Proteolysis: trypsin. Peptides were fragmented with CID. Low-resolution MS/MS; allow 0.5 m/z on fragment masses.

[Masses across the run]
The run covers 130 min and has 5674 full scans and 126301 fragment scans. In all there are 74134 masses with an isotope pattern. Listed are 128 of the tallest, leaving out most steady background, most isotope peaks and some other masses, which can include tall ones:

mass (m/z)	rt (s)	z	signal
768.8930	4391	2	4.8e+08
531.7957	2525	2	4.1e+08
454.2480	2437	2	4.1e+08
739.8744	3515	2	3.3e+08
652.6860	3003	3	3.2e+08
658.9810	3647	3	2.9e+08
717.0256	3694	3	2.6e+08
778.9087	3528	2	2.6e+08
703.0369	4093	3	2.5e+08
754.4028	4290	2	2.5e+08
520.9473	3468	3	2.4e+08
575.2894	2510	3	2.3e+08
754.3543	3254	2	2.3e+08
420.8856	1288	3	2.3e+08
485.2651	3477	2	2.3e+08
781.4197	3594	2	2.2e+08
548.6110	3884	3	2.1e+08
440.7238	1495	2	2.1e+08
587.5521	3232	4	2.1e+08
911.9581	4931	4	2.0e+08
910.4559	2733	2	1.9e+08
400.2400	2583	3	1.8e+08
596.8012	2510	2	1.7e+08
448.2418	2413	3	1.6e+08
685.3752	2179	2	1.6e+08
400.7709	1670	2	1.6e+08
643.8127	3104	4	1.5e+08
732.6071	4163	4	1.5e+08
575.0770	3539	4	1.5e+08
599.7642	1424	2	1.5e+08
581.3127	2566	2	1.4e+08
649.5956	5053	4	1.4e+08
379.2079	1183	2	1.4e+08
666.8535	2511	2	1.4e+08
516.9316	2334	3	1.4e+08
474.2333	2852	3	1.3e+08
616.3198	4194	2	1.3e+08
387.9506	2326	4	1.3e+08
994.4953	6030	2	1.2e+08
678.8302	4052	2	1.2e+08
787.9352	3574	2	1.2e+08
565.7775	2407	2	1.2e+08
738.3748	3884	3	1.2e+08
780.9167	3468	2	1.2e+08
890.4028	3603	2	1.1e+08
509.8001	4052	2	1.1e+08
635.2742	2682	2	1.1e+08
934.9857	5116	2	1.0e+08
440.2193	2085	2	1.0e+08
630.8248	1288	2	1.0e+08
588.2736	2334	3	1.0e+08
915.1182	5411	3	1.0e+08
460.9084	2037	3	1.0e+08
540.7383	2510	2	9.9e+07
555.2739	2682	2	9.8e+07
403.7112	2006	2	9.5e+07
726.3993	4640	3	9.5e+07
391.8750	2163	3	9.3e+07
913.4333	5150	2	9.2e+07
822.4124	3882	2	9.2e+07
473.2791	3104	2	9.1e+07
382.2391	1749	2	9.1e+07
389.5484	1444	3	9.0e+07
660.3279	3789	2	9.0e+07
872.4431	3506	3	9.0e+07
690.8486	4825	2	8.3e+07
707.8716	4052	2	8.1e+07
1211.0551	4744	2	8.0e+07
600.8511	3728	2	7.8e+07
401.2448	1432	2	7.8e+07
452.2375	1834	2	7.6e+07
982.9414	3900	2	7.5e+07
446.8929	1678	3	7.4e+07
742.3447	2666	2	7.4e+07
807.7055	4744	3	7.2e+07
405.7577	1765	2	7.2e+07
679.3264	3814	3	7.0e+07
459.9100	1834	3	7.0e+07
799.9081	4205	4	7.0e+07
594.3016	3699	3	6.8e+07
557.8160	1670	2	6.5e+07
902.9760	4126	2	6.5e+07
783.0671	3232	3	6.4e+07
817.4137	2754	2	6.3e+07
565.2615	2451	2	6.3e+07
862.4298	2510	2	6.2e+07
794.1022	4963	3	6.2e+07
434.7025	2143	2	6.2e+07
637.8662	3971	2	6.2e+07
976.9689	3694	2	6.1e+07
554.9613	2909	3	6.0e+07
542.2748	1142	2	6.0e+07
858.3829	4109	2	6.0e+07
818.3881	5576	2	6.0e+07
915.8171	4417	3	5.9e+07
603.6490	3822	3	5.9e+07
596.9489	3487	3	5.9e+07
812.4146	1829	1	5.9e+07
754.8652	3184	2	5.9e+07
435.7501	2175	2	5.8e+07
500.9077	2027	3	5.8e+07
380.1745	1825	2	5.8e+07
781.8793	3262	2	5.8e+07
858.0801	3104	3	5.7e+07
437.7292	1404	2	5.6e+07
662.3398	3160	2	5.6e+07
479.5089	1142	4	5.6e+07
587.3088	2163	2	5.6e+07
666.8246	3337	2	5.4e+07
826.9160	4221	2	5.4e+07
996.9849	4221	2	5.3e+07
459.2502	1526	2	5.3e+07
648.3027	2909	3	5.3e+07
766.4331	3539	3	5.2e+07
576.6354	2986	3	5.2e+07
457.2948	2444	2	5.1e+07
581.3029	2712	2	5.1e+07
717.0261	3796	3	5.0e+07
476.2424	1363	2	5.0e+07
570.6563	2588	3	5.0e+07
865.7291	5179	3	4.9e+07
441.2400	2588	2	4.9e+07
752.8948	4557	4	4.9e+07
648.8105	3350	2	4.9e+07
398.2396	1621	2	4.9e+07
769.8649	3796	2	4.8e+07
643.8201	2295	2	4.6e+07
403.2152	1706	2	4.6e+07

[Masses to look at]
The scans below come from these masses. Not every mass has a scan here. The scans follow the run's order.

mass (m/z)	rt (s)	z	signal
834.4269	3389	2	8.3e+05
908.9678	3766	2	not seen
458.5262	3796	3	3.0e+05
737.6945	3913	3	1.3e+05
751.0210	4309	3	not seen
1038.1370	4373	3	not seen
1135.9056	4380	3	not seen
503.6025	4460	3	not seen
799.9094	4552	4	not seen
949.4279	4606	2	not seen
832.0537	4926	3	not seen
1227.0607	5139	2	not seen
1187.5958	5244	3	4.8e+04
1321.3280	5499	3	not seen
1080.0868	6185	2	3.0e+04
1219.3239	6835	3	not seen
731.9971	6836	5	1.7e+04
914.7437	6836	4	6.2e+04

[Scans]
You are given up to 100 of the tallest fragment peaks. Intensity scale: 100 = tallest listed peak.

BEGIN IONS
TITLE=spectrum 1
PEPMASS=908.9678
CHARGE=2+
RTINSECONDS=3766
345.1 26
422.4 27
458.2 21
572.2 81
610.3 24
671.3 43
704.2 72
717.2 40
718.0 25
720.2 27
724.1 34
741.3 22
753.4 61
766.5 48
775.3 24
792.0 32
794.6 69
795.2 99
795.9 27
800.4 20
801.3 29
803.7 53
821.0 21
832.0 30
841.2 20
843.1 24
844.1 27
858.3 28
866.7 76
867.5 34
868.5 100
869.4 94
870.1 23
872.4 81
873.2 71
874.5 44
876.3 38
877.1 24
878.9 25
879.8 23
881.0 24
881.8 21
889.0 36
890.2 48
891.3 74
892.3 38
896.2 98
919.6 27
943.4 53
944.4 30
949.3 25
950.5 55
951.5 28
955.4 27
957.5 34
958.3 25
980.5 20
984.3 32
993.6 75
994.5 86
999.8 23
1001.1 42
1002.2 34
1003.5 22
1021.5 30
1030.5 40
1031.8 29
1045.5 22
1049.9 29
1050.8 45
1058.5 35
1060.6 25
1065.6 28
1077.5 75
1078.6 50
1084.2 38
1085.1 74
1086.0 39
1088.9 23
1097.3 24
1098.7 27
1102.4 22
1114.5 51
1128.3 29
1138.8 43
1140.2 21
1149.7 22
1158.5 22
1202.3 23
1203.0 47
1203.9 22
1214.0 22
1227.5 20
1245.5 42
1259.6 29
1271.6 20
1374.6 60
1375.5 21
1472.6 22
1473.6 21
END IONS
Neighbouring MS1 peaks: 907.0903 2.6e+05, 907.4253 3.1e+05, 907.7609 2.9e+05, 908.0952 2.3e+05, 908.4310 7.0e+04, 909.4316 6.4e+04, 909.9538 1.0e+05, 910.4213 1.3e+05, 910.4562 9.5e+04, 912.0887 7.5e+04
Peptide matches:
- SEILDTQETEVGGLGLR, 90%
Fragment matches:
mz,ion
345.1,y3
458.2,y4
572.2,y6
671.3,y7
800.4,y8
1030.5,y10
1158.5,y11
1227.5,b11-H2O
1245.5,b11
1259.6,y12
1374.6,y13
1375.5,y13 isotope
1472.6,b14
1473.6,b14 isotope

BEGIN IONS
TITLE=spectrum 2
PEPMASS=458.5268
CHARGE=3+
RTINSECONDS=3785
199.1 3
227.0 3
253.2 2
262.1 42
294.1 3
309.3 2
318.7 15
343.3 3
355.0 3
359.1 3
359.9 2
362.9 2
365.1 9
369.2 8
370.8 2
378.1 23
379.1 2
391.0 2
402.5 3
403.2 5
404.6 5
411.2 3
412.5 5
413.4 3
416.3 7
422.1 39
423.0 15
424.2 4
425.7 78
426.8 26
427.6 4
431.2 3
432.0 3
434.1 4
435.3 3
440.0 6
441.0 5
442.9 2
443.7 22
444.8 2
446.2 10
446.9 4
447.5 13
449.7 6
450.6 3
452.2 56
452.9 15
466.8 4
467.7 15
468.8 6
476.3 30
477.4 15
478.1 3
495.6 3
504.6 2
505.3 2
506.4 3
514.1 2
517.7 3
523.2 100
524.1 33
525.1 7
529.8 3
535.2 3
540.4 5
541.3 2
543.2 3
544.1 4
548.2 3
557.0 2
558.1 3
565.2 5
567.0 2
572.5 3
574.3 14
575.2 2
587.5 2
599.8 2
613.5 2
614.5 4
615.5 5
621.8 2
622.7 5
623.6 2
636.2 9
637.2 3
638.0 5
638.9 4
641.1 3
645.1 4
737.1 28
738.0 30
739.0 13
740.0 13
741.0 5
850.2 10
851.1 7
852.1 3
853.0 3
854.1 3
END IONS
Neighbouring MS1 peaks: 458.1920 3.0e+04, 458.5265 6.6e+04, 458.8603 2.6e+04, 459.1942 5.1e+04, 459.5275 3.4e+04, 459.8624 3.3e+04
Peptide matches:
- NC(cam)M(ox)LTTLC(cam)C(cam)GK, 35%
- NC(cam)M(ox)LTTIC(cam)C(cam)GK, 35%
Leucine and isoleucine cannot be told apart here.
Fragment matches under the best match:
mz,ion
318.7,b5++
422.1,b3
423.0,b3 isotope
425.7,b7++
467.7,y8-H2O++
476.3,y8++
636.2,b5
737.1,b6
738.0,y6
739.0,y6 isotope
850.2,b7
851.1,b7 isotope

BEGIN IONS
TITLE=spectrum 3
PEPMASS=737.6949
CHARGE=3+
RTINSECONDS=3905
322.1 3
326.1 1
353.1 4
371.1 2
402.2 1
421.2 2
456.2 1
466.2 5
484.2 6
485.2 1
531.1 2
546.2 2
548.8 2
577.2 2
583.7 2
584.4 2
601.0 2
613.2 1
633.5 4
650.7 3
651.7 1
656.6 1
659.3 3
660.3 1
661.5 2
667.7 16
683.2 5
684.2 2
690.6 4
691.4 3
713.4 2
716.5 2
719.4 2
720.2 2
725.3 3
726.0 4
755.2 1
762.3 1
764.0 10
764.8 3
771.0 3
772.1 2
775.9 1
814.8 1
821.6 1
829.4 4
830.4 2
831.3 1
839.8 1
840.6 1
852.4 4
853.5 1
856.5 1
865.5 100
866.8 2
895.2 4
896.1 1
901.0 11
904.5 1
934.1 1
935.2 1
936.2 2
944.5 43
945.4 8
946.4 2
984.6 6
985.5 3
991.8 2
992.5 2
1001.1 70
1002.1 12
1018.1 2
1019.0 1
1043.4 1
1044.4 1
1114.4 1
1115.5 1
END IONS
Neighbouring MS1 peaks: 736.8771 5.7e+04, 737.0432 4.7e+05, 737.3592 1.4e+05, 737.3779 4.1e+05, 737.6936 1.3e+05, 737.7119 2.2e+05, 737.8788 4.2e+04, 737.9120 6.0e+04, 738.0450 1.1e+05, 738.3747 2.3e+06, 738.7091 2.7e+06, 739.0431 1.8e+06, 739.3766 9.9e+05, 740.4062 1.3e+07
Peptide matches:
- AHLVFDFHQAVDGLQ(deam)EVQ(deam)R, 35%
- AHLVFDFHQAVDGLQ(deam)EVQR picked at isotope +1, 25%
- AHLVFDFHQ(deam)AVDGLQEVQR picked at isotope +1, 10%
- AHLVFDFHQ(deam)AVDGLQ(deam)EVQR, 10%
Fragment matches under the best match:
mz,ion
322.1,b3
484.2,b8++
633.5,b11++
661.5,y5
683.2,b6
684.2,b6 isotope
719.4,b13++

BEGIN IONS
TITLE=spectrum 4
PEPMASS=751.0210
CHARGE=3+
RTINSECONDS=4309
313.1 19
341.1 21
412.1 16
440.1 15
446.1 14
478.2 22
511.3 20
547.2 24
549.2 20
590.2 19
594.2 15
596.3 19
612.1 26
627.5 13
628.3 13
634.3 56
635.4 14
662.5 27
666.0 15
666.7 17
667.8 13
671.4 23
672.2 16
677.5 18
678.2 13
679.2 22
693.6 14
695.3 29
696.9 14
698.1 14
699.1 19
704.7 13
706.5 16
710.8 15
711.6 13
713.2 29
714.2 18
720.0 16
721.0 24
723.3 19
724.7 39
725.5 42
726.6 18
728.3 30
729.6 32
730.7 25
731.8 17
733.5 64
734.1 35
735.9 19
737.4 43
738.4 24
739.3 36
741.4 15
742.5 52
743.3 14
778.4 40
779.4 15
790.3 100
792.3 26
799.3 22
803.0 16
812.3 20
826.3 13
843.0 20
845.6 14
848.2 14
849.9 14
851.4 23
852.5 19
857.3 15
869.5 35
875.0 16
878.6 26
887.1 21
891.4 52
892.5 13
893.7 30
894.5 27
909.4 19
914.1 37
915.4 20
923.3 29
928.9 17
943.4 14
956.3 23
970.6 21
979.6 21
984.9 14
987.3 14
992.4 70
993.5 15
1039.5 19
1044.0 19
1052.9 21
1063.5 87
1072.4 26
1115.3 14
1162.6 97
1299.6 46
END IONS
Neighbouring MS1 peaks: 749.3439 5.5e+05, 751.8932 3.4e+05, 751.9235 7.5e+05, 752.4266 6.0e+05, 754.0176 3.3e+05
Peptide matches:
- THSYGTAAMGCVYMGTAAALFK, 90%
Fragment matches:
mz,ion
478.2,y4
549.2,y5
590.2,b12++
666.7,y13++
728.3,b14-H2O++
737.4,b14++
778.4,y8
779.4,y8 isotope
803.0,y16++
909.4,y9
914.1,b19-H2O++
979.6,b20++
1052.9,b21++
1072.4,y10

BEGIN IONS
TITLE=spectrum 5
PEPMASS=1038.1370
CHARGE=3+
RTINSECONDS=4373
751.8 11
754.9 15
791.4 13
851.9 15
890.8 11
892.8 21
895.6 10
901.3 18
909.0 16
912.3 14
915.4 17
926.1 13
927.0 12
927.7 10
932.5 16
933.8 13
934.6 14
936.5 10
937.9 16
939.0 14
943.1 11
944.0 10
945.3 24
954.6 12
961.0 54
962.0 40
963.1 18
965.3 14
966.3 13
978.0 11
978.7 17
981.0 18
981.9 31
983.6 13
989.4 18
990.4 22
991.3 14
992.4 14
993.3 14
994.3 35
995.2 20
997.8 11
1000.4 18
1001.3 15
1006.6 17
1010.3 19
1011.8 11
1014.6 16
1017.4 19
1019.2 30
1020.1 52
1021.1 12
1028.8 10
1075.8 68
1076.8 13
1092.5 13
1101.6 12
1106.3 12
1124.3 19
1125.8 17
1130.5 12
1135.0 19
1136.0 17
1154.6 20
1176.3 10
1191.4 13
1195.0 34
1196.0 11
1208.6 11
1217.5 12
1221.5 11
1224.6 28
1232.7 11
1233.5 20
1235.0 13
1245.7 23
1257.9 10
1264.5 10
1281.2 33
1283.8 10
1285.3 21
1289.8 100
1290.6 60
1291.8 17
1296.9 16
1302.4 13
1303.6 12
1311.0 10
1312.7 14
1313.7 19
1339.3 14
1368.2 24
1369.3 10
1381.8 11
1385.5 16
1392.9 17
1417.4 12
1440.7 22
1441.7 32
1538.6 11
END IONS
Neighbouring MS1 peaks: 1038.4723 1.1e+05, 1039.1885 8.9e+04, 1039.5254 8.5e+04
Peptide matches:
- ETFGVNNTVYGIDAMN(deam)PSSRDDFTEFGK, 50%
- ETFGVNNTVYGIDAMNPSSRDDFTEFGK picked at isotope +1, 30%
- ETFGVN(deam)NTVYGIDAMNPSSRDDFTEFGK, 5%
Fragment matches under the best match:
mz,ion
851.9,y15++
994.3,y18++
1075.8,y19++
1125.8,y20++ or b10
1176.3,y21++
1368.2,y25++
1381.8,b25++
1385.5,y12
1441.7,y26++

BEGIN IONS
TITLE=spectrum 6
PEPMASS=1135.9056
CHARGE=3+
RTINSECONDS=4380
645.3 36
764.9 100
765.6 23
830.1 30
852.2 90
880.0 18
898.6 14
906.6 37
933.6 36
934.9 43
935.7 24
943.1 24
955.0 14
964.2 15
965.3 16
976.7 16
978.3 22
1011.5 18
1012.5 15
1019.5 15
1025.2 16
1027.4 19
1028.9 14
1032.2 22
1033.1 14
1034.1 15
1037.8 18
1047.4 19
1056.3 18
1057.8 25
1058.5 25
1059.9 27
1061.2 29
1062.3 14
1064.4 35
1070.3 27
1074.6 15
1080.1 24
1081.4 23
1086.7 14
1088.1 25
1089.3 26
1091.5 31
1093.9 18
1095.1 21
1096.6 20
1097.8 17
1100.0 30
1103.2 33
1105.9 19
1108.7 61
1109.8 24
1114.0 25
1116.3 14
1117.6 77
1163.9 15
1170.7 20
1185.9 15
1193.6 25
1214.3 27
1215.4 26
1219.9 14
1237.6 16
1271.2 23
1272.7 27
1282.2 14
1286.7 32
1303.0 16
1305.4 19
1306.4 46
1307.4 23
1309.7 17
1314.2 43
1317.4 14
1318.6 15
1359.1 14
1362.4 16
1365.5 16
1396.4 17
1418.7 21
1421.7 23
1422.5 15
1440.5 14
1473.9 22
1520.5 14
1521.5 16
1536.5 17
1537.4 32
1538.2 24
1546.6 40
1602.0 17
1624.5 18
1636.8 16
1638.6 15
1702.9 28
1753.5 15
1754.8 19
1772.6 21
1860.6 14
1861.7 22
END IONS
Peptide matches:
- DVVM(ox)TDTSITEEQAGPGEPAAPFFISKPVVQK picked at isotope +1, 90%
Fragment matches:
mz,ion
645.3,y11++
764.9,y14++
898.6,y8
906.6,y17++
934.9,y18++
1064.4,y30+++
1163.9,y22++
1214.3,y23++
1314.2,y25++
1546.6,y29++

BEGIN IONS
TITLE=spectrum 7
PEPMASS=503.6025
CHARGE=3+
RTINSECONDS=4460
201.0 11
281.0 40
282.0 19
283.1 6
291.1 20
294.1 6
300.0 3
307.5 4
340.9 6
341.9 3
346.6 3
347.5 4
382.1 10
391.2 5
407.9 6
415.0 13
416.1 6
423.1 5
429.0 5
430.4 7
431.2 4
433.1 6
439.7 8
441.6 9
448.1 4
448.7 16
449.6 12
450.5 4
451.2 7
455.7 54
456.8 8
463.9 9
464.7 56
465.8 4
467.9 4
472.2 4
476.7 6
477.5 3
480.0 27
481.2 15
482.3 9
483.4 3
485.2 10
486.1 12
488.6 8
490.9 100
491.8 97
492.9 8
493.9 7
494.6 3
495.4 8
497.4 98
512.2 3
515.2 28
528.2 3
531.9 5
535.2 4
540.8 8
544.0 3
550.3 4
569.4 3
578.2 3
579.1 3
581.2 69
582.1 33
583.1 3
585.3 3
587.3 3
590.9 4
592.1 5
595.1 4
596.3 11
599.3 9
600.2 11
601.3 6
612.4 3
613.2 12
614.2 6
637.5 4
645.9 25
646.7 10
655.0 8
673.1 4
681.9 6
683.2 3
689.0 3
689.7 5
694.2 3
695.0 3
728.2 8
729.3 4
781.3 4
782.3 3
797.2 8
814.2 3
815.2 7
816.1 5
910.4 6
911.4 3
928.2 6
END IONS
Peptide matches:
- LSVEALN(deam)SLTGEFK, 90%
Fragment matches:
mz,ion
201.0,b2
291.1,y5++
294.1,y2
382.1,y7-H2O++
423.1,y3
429.0,b4
448.7,y8++
455.7,b9-H2O++
464.7,b9++
480.0,y4
497.4,p-H2O+++
515.2,b10++
540.8,y10++
581.2,y5
582.1,y5 isotope
596.3,y11-H2O++ or b6-NH3
599.3,b12-H2O++
613.2,b6
614.2,b6 isotope
645.9,y12-H2O++
694.2,y6
728.2,b7
729.3,b7 isotope
781.3,y7
815.2,b8

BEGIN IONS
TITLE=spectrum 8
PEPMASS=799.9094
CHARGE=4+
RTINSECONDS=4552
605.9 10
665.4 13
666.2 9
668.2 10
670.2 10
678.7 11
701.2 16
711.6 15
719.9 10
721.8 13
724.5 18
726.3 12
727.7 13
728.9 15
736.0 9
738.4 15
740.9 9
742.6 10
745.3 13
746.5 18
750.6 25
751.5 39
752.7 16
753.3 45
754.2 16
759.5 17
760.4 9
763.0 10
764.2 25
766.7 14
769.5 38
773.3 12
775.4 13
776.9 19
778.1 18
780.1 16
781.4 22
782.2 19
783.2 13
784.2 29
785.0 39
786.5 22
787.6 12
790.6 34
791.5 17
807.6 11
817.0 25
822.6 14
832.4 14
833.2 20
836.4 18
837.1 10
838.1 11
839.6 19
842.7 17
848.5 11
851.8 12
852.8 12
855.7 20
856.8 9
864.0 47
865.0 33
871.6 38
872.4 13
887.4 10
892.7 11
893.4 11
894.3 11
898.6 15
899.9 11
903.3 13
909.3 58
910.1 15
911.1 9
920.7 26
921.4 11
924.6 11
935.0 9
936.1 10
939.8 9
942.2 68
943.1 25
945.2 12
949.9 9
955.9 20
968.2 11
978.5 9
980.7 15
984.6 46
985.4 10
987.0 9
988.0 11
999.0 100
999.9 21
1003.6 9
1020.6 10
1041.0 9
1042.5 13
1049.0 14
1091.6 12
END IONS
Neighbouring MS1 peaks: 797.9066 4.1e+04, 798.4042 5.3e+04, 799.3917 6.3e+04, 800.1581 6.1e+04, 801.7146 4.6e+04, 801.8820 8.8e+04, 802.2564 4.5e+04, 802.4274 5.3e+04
Peptide matches:
- KASWTWGPEGQGAILLVNC(cam)DRDTPWLPK picked at isotope +1, 70%
Fragment matches:
mz,ion
864.0,y14++
920.7,y15++
984.6,y17++

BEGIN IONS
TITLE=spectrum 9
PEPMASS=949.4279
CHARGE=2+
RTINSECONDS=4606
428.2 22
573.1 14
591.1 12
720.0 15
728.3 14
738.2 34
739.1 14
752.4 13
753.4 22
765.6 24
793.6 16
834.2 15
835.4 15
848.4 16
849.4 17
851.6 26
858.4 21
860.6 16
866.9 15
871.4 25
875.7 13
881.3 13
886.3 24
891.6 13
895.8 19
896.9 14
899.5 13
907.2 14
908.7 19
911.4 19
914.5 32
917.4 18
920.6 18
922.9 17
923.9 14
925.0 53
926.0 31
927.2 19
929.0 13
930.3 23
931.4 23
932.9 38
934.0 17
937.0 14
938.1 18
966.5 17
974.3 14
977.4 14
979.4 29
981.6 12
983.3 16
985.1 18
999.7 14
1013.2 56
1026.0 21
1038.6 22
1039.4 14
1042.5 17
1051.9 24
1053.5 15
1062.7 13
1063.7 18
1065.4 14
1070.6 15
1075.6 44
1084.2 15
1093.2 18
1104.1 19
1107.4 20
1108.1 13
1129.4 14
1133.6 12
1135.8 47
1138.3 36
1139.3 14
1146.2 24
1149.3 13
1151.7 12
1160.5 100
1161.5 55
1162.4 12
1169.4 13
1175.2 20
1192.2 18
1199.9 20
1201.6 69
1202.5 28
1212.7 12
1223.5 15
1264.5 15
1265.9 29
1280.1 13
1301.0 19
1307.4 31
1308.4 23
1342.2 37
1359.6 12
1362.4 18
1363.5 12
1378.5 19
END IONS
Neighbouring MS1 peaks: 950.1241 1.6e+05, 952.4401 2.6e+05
Peptide matches:
- N(deam)M(ox)WAAFPPDVGGNVDYK, 95%
Fragment matches:
mz,ion
573.1,b5-H2O
591.1,b5
738.2,b6
739.1,b6 isotope
752.4,y7
966.5,y9
1129.4,b10-NH3
1160.5,y11
1161.5,y11 isotope
1307.4,y12
1308.4,y12 isotope
1378.5,y13

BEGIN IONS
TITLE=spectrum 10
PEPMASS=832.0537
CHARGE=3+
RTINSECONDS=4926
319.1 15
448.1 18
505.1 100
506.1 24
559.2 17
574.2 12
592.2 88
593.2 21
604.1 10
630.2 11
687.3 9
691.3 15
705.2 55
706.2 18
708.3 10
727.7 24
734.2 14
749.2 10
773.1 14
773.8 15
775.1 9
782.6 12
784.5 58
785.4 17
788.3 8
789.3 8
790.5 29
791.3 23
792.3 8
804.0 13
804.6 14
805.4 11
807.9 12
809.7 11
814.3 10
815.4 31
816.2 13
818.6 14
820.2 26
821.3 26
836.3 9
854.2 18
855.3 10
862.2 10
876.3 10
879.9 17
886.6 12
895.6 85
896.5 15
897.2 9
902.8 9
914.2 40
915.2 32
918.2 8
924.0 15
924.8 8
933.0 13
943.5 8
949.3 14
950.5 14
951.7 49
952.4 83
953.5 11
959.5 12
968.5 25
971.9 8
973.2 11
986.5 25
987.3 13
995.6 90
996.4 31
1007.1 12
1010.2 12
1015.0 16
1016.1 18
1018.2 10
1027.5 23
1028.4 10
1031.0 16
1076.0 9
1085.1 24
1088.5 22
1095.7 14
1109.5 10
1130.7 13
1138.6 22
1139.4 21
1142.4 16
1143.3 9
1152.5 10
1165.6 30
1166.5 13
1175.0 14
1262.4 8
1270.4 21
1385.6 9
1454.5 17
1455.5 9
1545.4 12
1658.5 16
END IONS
Peptide matches:
- AEGSDVANAVLDGADC(cam)IMLSGETAK, 99%
Fragment matches:
mz,ion
319.1,y3
448.1,y4
505.1,y5
506.1,y5 isotope
559.2,b6
574.2,y6-H2O
592.2,y6
593.2,y6 isotope
630.2,b7
687.3,y7-H2O
705.2,y7
706.2,y7 isotope
734.2,y14++
815.4,b9
816.2,b9 isotope
836.3,y8
895.6,b18++
914.2,b10
933.0,y18++
949.3,y9
952.4,b19++
968.5,y19++
995.6,b20++
1018.2,y20++
1027.5,b11
1028.4,b11 isotope
1088.5,b22++
1109.5,y10
1142.4,b12
1143.3,b12 isotope
1165.6,b24-H2O++
1270.4,b14
1385.6,b15
1545.4,b16
1658.5,b17

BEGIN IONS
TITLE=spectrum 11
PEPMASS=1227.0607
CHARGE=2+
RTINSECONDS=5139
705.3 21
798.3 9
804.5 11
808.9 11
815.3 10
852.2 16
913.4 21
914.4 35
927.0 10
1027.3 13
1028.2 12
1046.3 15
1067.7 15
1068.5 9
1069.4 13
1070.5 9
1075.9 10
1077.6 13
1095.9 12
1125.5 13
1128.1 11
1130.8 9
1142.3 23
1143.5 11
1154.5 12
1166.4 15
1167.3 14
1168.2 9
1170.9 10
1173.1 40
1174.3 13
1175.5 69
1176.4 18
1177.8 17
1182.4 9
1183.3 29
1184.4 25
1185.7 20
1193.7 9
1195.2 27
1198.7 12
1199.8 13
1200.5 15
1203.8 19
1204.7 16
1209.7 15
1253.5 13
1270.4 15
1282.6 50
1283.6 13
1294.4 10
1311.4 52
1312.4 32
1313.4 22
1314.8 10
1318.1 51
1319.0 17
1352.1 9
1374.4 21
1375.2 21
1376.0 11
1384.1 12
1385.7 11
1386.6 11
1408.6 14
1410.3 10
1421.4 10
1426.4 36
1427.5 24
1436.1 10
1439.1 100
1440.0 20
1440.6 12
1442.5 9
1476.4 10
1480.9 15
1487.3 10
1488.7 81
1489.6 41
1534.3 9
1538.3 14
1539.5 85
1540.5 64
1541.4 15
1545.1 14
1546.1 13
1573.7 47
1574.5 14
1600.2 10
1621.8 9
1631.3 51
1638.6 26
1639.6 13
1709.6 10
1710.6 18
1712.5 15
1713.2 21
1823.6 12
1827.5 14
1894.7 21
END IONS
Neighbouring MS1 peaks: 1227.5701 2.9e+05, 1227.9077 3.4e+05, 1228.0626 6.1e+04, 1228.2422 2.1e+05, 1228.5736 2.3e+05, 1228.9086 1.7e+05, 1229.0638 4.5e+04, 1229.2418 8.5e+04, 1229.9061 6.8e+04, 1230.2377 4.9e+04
Against scan 10, the neutral mass is about 41.03 Da lighter. Recurring here: that scan's b9, b10, b11, b12, b14 and y7.
Peptide matches:
- AEGSDVANAVLDGADCIM(ox)LSGETAK, 99%
Fragment matches:
mz,ion
705.3,y7
815.3,b9
852.2,y8
914.4,b10
1027.3,b11
1142.3,b12
1182.4,b13-NH3
1183.3,y11
1184.4,y11 isotope
1270.4,b14
1294.4,y13-NH3
1311.4,y13
1312.4,y13 isotope
1426.4,y14
1427.5,y14 isotope
1539.5,y15
1540.5,y15 isotope
1638.6,y16
1639.6,y16 isotope
1709.6,y17
1823.6,y18
1894.7,y19

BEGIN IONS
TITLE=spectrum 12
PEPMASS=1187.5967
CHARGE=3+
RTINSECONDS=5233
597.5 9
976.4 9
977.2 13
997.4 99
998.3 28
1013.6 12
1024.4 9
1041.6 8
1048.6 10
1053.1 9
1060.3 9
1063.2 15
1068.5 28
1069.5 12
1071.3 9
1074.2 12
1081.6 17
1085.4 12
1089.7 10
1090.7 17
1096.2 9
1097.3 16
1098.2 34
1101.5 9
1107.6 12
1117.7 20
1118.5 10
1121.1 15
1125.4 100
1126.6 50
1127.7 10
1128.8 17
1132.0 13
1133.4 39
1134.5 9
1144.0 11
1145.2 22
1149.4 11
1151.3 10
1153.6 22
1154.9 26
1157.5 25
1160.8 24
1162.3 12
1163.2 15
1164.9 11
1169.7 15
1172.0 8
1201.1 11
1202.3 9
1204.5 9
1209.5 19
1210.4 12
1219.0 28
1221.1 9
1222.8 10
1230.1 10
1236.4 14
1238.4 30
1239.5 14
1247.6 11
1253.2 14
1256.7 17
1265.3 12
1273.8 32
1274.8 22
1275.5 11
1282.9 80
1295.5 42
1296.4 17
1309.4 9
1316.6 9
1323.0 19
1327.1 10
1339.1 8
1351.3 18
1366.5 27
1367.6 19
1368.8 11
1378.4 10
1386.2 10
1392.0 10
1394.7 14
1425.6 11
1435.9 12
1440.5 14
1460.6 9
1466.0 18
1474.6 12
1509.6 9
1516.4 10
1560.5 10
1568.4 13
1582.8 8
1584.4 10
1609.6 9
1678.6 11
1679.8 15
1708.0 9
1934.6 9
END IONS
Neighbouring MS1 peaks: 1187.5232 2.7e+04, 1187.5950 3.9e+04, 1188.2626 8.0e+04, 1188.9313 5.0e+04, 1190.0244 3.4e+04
Peptide matches:
- ISNLKENTLYQFQVSAMNIAGLGAPSTVSECFK, 90%
Fragment matches:
mz,ion
997.4,y9
998.3,y9 isotope
1041.6,b18++
1068.5,y10
1069.5,y10 isotope
1098.2,b19++
1125.4,y11
1128.8,y22++
1133.4,b20++
1162.3,b21++
1219.0,b22++
1238.4,y12
1239.5,y12 isotope
1247.6,b23++
1282.9,b24++
1295.5,y13
1296.4,y13 isotope
1366.5,y14
1367.6,y14 isotope
1425.6,b27++
1474.6,b28++
1582.8,b30++
1708.0,b32++

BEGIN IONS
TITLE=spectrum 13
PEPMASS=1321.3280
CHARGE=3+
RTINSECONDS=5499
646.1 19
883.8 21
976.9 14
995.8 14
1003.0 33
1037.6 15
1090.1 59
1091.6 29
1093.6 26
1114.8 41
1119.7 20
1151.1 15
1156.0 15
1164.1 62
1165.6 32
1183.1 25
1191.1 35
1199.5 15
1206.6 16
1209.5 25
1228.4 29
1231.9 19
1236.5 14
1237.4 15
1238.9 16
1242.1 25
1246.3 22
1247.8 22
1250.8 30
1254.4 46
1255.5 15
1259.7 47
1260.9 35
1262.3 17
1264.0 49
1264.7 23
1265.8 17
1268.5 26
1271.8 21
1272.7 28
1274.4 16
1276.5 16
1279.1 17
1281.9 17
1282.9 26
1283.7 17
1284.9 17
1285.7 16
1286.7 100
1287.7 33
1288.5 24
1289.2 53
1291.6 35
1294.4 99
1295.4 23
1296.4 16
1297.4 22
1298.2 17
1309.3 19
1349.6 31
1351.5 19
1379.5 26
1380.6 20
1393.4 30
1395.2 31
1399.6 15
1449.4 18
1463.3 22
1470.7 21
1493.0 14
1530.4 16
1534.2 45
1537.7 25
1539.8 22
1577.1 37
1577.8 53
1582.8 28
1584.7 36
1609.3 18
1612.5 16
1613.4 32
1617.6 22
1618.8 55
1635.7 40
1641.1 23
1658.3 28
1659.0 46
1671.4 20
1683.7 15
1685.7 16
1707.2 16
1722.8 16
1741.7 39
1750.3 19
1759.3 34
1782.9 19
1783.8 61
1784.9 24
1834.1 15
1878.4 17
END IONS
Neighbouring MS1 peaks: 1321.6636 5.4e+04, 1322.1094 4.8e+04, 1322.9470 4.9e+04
Peptide matches:
- MLVVLLQGTRENDDVVSEDLVQQDVQDLYEAGELK picked at isotope +1, 30%
- MLVVLLQGTR(cit)ENDDVVSEDLVQQDVQDLYEAGELK, 20%
- MLVVLLQ(deam)GTRENDDVVSEDLVQQDVQDLYEAGELK, 20%
- MLVVLLQGTREN(deam)DDVVSEDLVQQDVQDLYEAGELK, 10%
Fragment matches under the best match:
mz,ion
646.1,y6
1003.0,y26+++
1037.6,y9 or y18-H2O++
1090.1,y19++
1093.6,b10-H2O
1165.6,y10
1264.7,y11
1265.8,y11 isotope
1291.6,b23++
1349.6,b24++
1379.5,y12
1380.6,y12 isotope
1577.1,b28++
1582.8,y28++
1584.7,b14
1635.7,y14
1658.3,b29++
1683.7,b15
1722.8,b30++
1782.9,b16

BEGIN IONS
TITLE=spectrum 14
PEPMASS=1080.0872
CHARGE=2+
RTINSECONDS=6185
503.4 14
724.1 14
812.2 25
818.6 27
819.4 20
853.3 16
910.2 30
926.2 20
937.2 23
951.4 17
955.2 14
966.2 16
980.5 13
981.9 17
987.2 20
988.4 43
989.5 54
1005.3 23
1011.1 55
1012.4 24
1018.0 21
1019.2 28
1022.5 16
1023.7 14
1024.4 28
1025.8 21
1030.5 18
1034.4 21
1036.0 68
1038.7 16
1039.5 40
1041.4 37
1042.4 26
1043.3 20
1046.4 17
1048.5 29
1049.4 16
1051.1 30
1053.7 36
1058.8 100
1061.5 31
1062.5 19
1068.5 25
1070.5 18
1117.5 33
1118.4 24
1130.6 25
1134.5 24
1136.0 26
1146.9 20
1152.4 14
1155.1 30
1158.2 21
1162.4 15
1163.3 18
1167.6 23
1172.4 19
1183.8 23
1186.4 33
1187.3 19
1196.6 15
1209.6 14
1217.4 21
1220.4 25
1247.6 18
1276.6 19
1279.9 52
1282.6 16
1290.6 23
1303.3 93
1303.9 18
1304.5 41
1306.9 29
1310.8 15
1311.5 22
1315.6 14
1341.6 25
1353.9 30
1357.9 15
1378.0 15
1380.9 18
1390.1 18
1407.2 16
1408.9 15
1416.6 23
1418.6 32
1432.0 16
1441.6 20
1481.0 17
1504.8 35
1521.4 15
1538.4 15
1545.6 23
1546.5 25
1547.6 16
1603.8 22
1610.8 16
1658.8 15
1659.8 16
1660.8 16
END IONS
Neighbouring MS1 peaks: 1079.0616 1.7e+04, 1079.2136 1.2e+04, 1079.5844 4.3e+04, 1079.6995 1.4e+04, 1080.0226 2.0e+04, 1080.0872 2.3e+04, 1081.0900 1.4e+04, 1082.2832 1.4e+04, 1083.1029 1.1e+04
Peptide matches:
- ELTLRELWEGLTVDDIKK picked at isotope +1, 40%
Fragment matches:
mz,ion
988.4,y9
1024.4,b8-NH3
1041.4,b8
1042.4,b8 isotope
1070.5,p-H2O++
1117.5,y10
1118.4,y10 isotope
1152.4,b9-H2O
1209.6,b10-H2O
1303.3,y11
1416.6,y12
1441.6,b12
1545.6,y13
1546.5,y13 isotope

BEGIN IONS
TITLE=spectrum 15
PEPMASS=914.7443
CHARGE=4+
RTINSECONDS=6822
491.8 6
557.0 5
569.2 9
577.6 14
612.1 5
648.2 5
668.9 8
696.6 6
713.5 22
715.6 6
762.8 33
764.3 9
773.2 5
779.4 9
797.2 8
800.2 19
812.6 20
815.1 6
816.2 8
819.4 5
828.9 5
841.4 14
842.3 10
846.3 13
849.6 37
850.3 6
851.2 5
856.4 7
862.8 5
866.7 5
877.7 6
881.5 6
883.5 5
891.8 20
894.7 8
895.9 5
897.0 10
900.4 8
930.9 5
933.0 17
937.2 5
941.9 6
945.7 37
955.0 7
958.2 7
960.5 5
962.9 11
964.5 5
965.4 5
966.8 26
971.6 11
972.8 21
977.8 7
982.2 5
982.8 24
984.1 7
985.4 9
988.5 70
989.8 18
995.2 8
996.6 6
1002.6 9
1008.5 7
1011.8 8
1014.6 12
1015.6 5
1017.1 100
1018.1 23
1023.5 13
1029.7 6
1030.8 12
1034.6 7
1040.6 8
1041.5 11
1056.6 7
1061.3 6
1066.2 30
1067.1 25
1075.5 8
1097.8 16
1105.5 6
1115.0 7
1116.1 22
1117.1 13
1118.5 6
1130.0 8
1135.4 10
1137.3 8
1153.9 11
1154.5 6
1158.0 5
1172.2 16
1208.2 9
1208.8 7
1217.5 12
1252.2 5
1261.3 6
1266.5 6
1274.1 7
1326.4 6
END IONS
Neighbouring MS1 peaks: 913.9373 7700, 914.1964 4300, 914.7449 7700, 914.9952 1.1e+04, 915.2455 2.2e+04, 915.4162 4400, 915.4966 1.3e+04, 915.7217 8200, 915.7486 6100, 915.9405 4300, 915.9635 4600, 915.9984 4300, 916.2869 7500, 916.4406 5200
Peptide matches:
- TPTSAVEQAVGISAIVVGFMVPAGWVLAHLESYKK, 90%
Fragment matches:
mz,ion
812.6,b17++
841.4,b18++
849.6,y15++
891.8,y25+++
988.5,y17++
1017.1,y18++
1023.5,b11-H2O
1041.5,b11
1116.1,y20++
1154.5,b12
1208.2,y22++

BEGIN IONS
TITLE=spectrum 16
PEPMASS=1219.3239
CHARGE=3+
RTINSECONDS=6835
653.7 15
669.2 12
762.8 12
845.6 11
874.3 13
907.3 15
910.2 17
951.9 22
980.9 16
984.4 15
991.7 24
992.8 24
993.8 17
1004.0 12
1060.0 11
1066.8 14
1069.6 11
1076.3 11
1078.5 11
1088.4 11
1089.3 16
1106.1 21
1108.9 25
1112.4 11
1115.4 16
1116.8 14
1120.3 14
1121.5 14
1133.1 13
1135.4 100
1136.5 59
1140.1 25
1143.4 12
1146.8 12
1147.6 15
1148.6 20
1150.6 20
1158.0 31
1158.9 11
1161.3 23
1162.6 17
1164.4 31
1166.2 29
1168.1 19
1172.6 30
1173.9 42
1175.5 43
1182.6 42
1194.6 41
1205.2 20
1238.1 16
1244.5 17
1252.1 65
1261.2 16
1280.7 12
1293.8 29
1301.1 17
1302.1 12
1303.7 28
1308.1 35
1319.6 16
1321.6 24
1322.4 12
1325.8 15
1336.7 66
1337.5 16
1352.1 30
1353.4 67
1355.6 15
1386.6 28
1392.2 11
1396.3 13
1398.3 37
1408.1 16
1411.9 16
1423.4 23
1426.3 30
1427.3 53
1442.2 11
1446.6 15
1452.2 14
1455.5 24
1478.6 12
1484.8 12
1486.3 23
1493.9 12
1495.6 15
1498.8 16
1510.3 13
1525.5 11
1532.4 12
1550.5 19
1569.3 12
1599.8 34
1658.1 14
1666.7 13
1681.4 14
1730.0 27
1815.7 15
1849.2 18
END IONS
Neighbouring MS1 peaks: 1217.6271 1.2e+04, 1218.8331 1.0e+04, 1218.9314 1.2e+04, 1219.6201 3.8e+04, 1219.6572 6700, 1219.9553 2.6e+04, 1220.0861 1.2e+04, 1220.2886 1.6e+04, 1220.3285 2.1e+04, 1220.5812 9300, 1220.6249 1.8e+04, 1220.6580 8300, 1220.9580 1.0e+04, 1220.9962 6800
Peptide matches:
- TPTSAVEQAVGISAIVVGFMVPAGWVLAHLESYKK, 90%
Fragment matches:
mz,ion
984.4,b10
1066.8,y19++
1088.4,y9
1172.6,y21++
1252.1,y23++
1308.1,y24++
1336.7,y25++
1386.6,y26++
1484.8,y13-NH3
1550.5,y29++
1599.8,y30++

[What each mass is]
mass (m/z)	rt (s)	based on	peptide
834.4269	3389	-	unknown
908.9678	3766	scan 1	SEILDTQETEVGGLGLR
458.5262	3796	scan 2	NC(cam)M(ox)LTTLC(cam)C(cam)GK (only a guess)
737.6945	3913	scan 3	AHLVFDFHQAVDGLQ(deam)EVQ(deam)R (only a guess)
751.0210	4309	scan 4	THSYGTAAMGCVYMGTAAALFK
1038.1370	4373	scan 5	ETFGVNNTVYGIDAMN(deam)PSSRDDFTEFGK (modification uncertain)
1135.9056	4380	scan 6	DVVM(ox)TDTSITEEQAGPGEPAAPFFISKPVVQK picked at isotope +1
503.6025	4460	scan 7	LSVEALN(deam)SLTGEFK
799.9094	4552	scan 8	KASWTWGPEGQGAILLVNC(cam)DRDTPWLPK picked at isotope +1 (uncertain)
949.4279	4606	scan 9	N(deam)M(ox)WAAFPPDVGGNVDYK
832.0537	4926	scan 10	AEGSDVANAVLDGADC(cam)IMLSGETAK
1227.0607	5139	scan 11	AEGSDVANAVLDGADCIM(ox)LSGETAK
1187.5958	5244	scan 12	ISNLKENTLYQFQVSAMNIAGLGAPSTVSECFK
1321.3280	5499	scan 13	MLVVLLQGTRENDDVVSEDLVQQDVQDLYEAGELK picked at isotope +1 (modification uncertain)
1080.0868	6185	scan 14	ELTLRELWEGLTVDDIKK picked at isotope +1 (only a guess)
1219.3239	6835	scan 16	TPTSAVEQAVGISAIVVGFMVPAGWVLAHLESYKK
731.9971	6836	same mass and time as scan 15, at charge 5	TPTSAVEQAVGISAIVVGFMVPAGWVLAHLESYKK
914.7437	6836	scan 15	TPTSAVEQAVGISAIVVGFMVPAGWVLAHLESYKK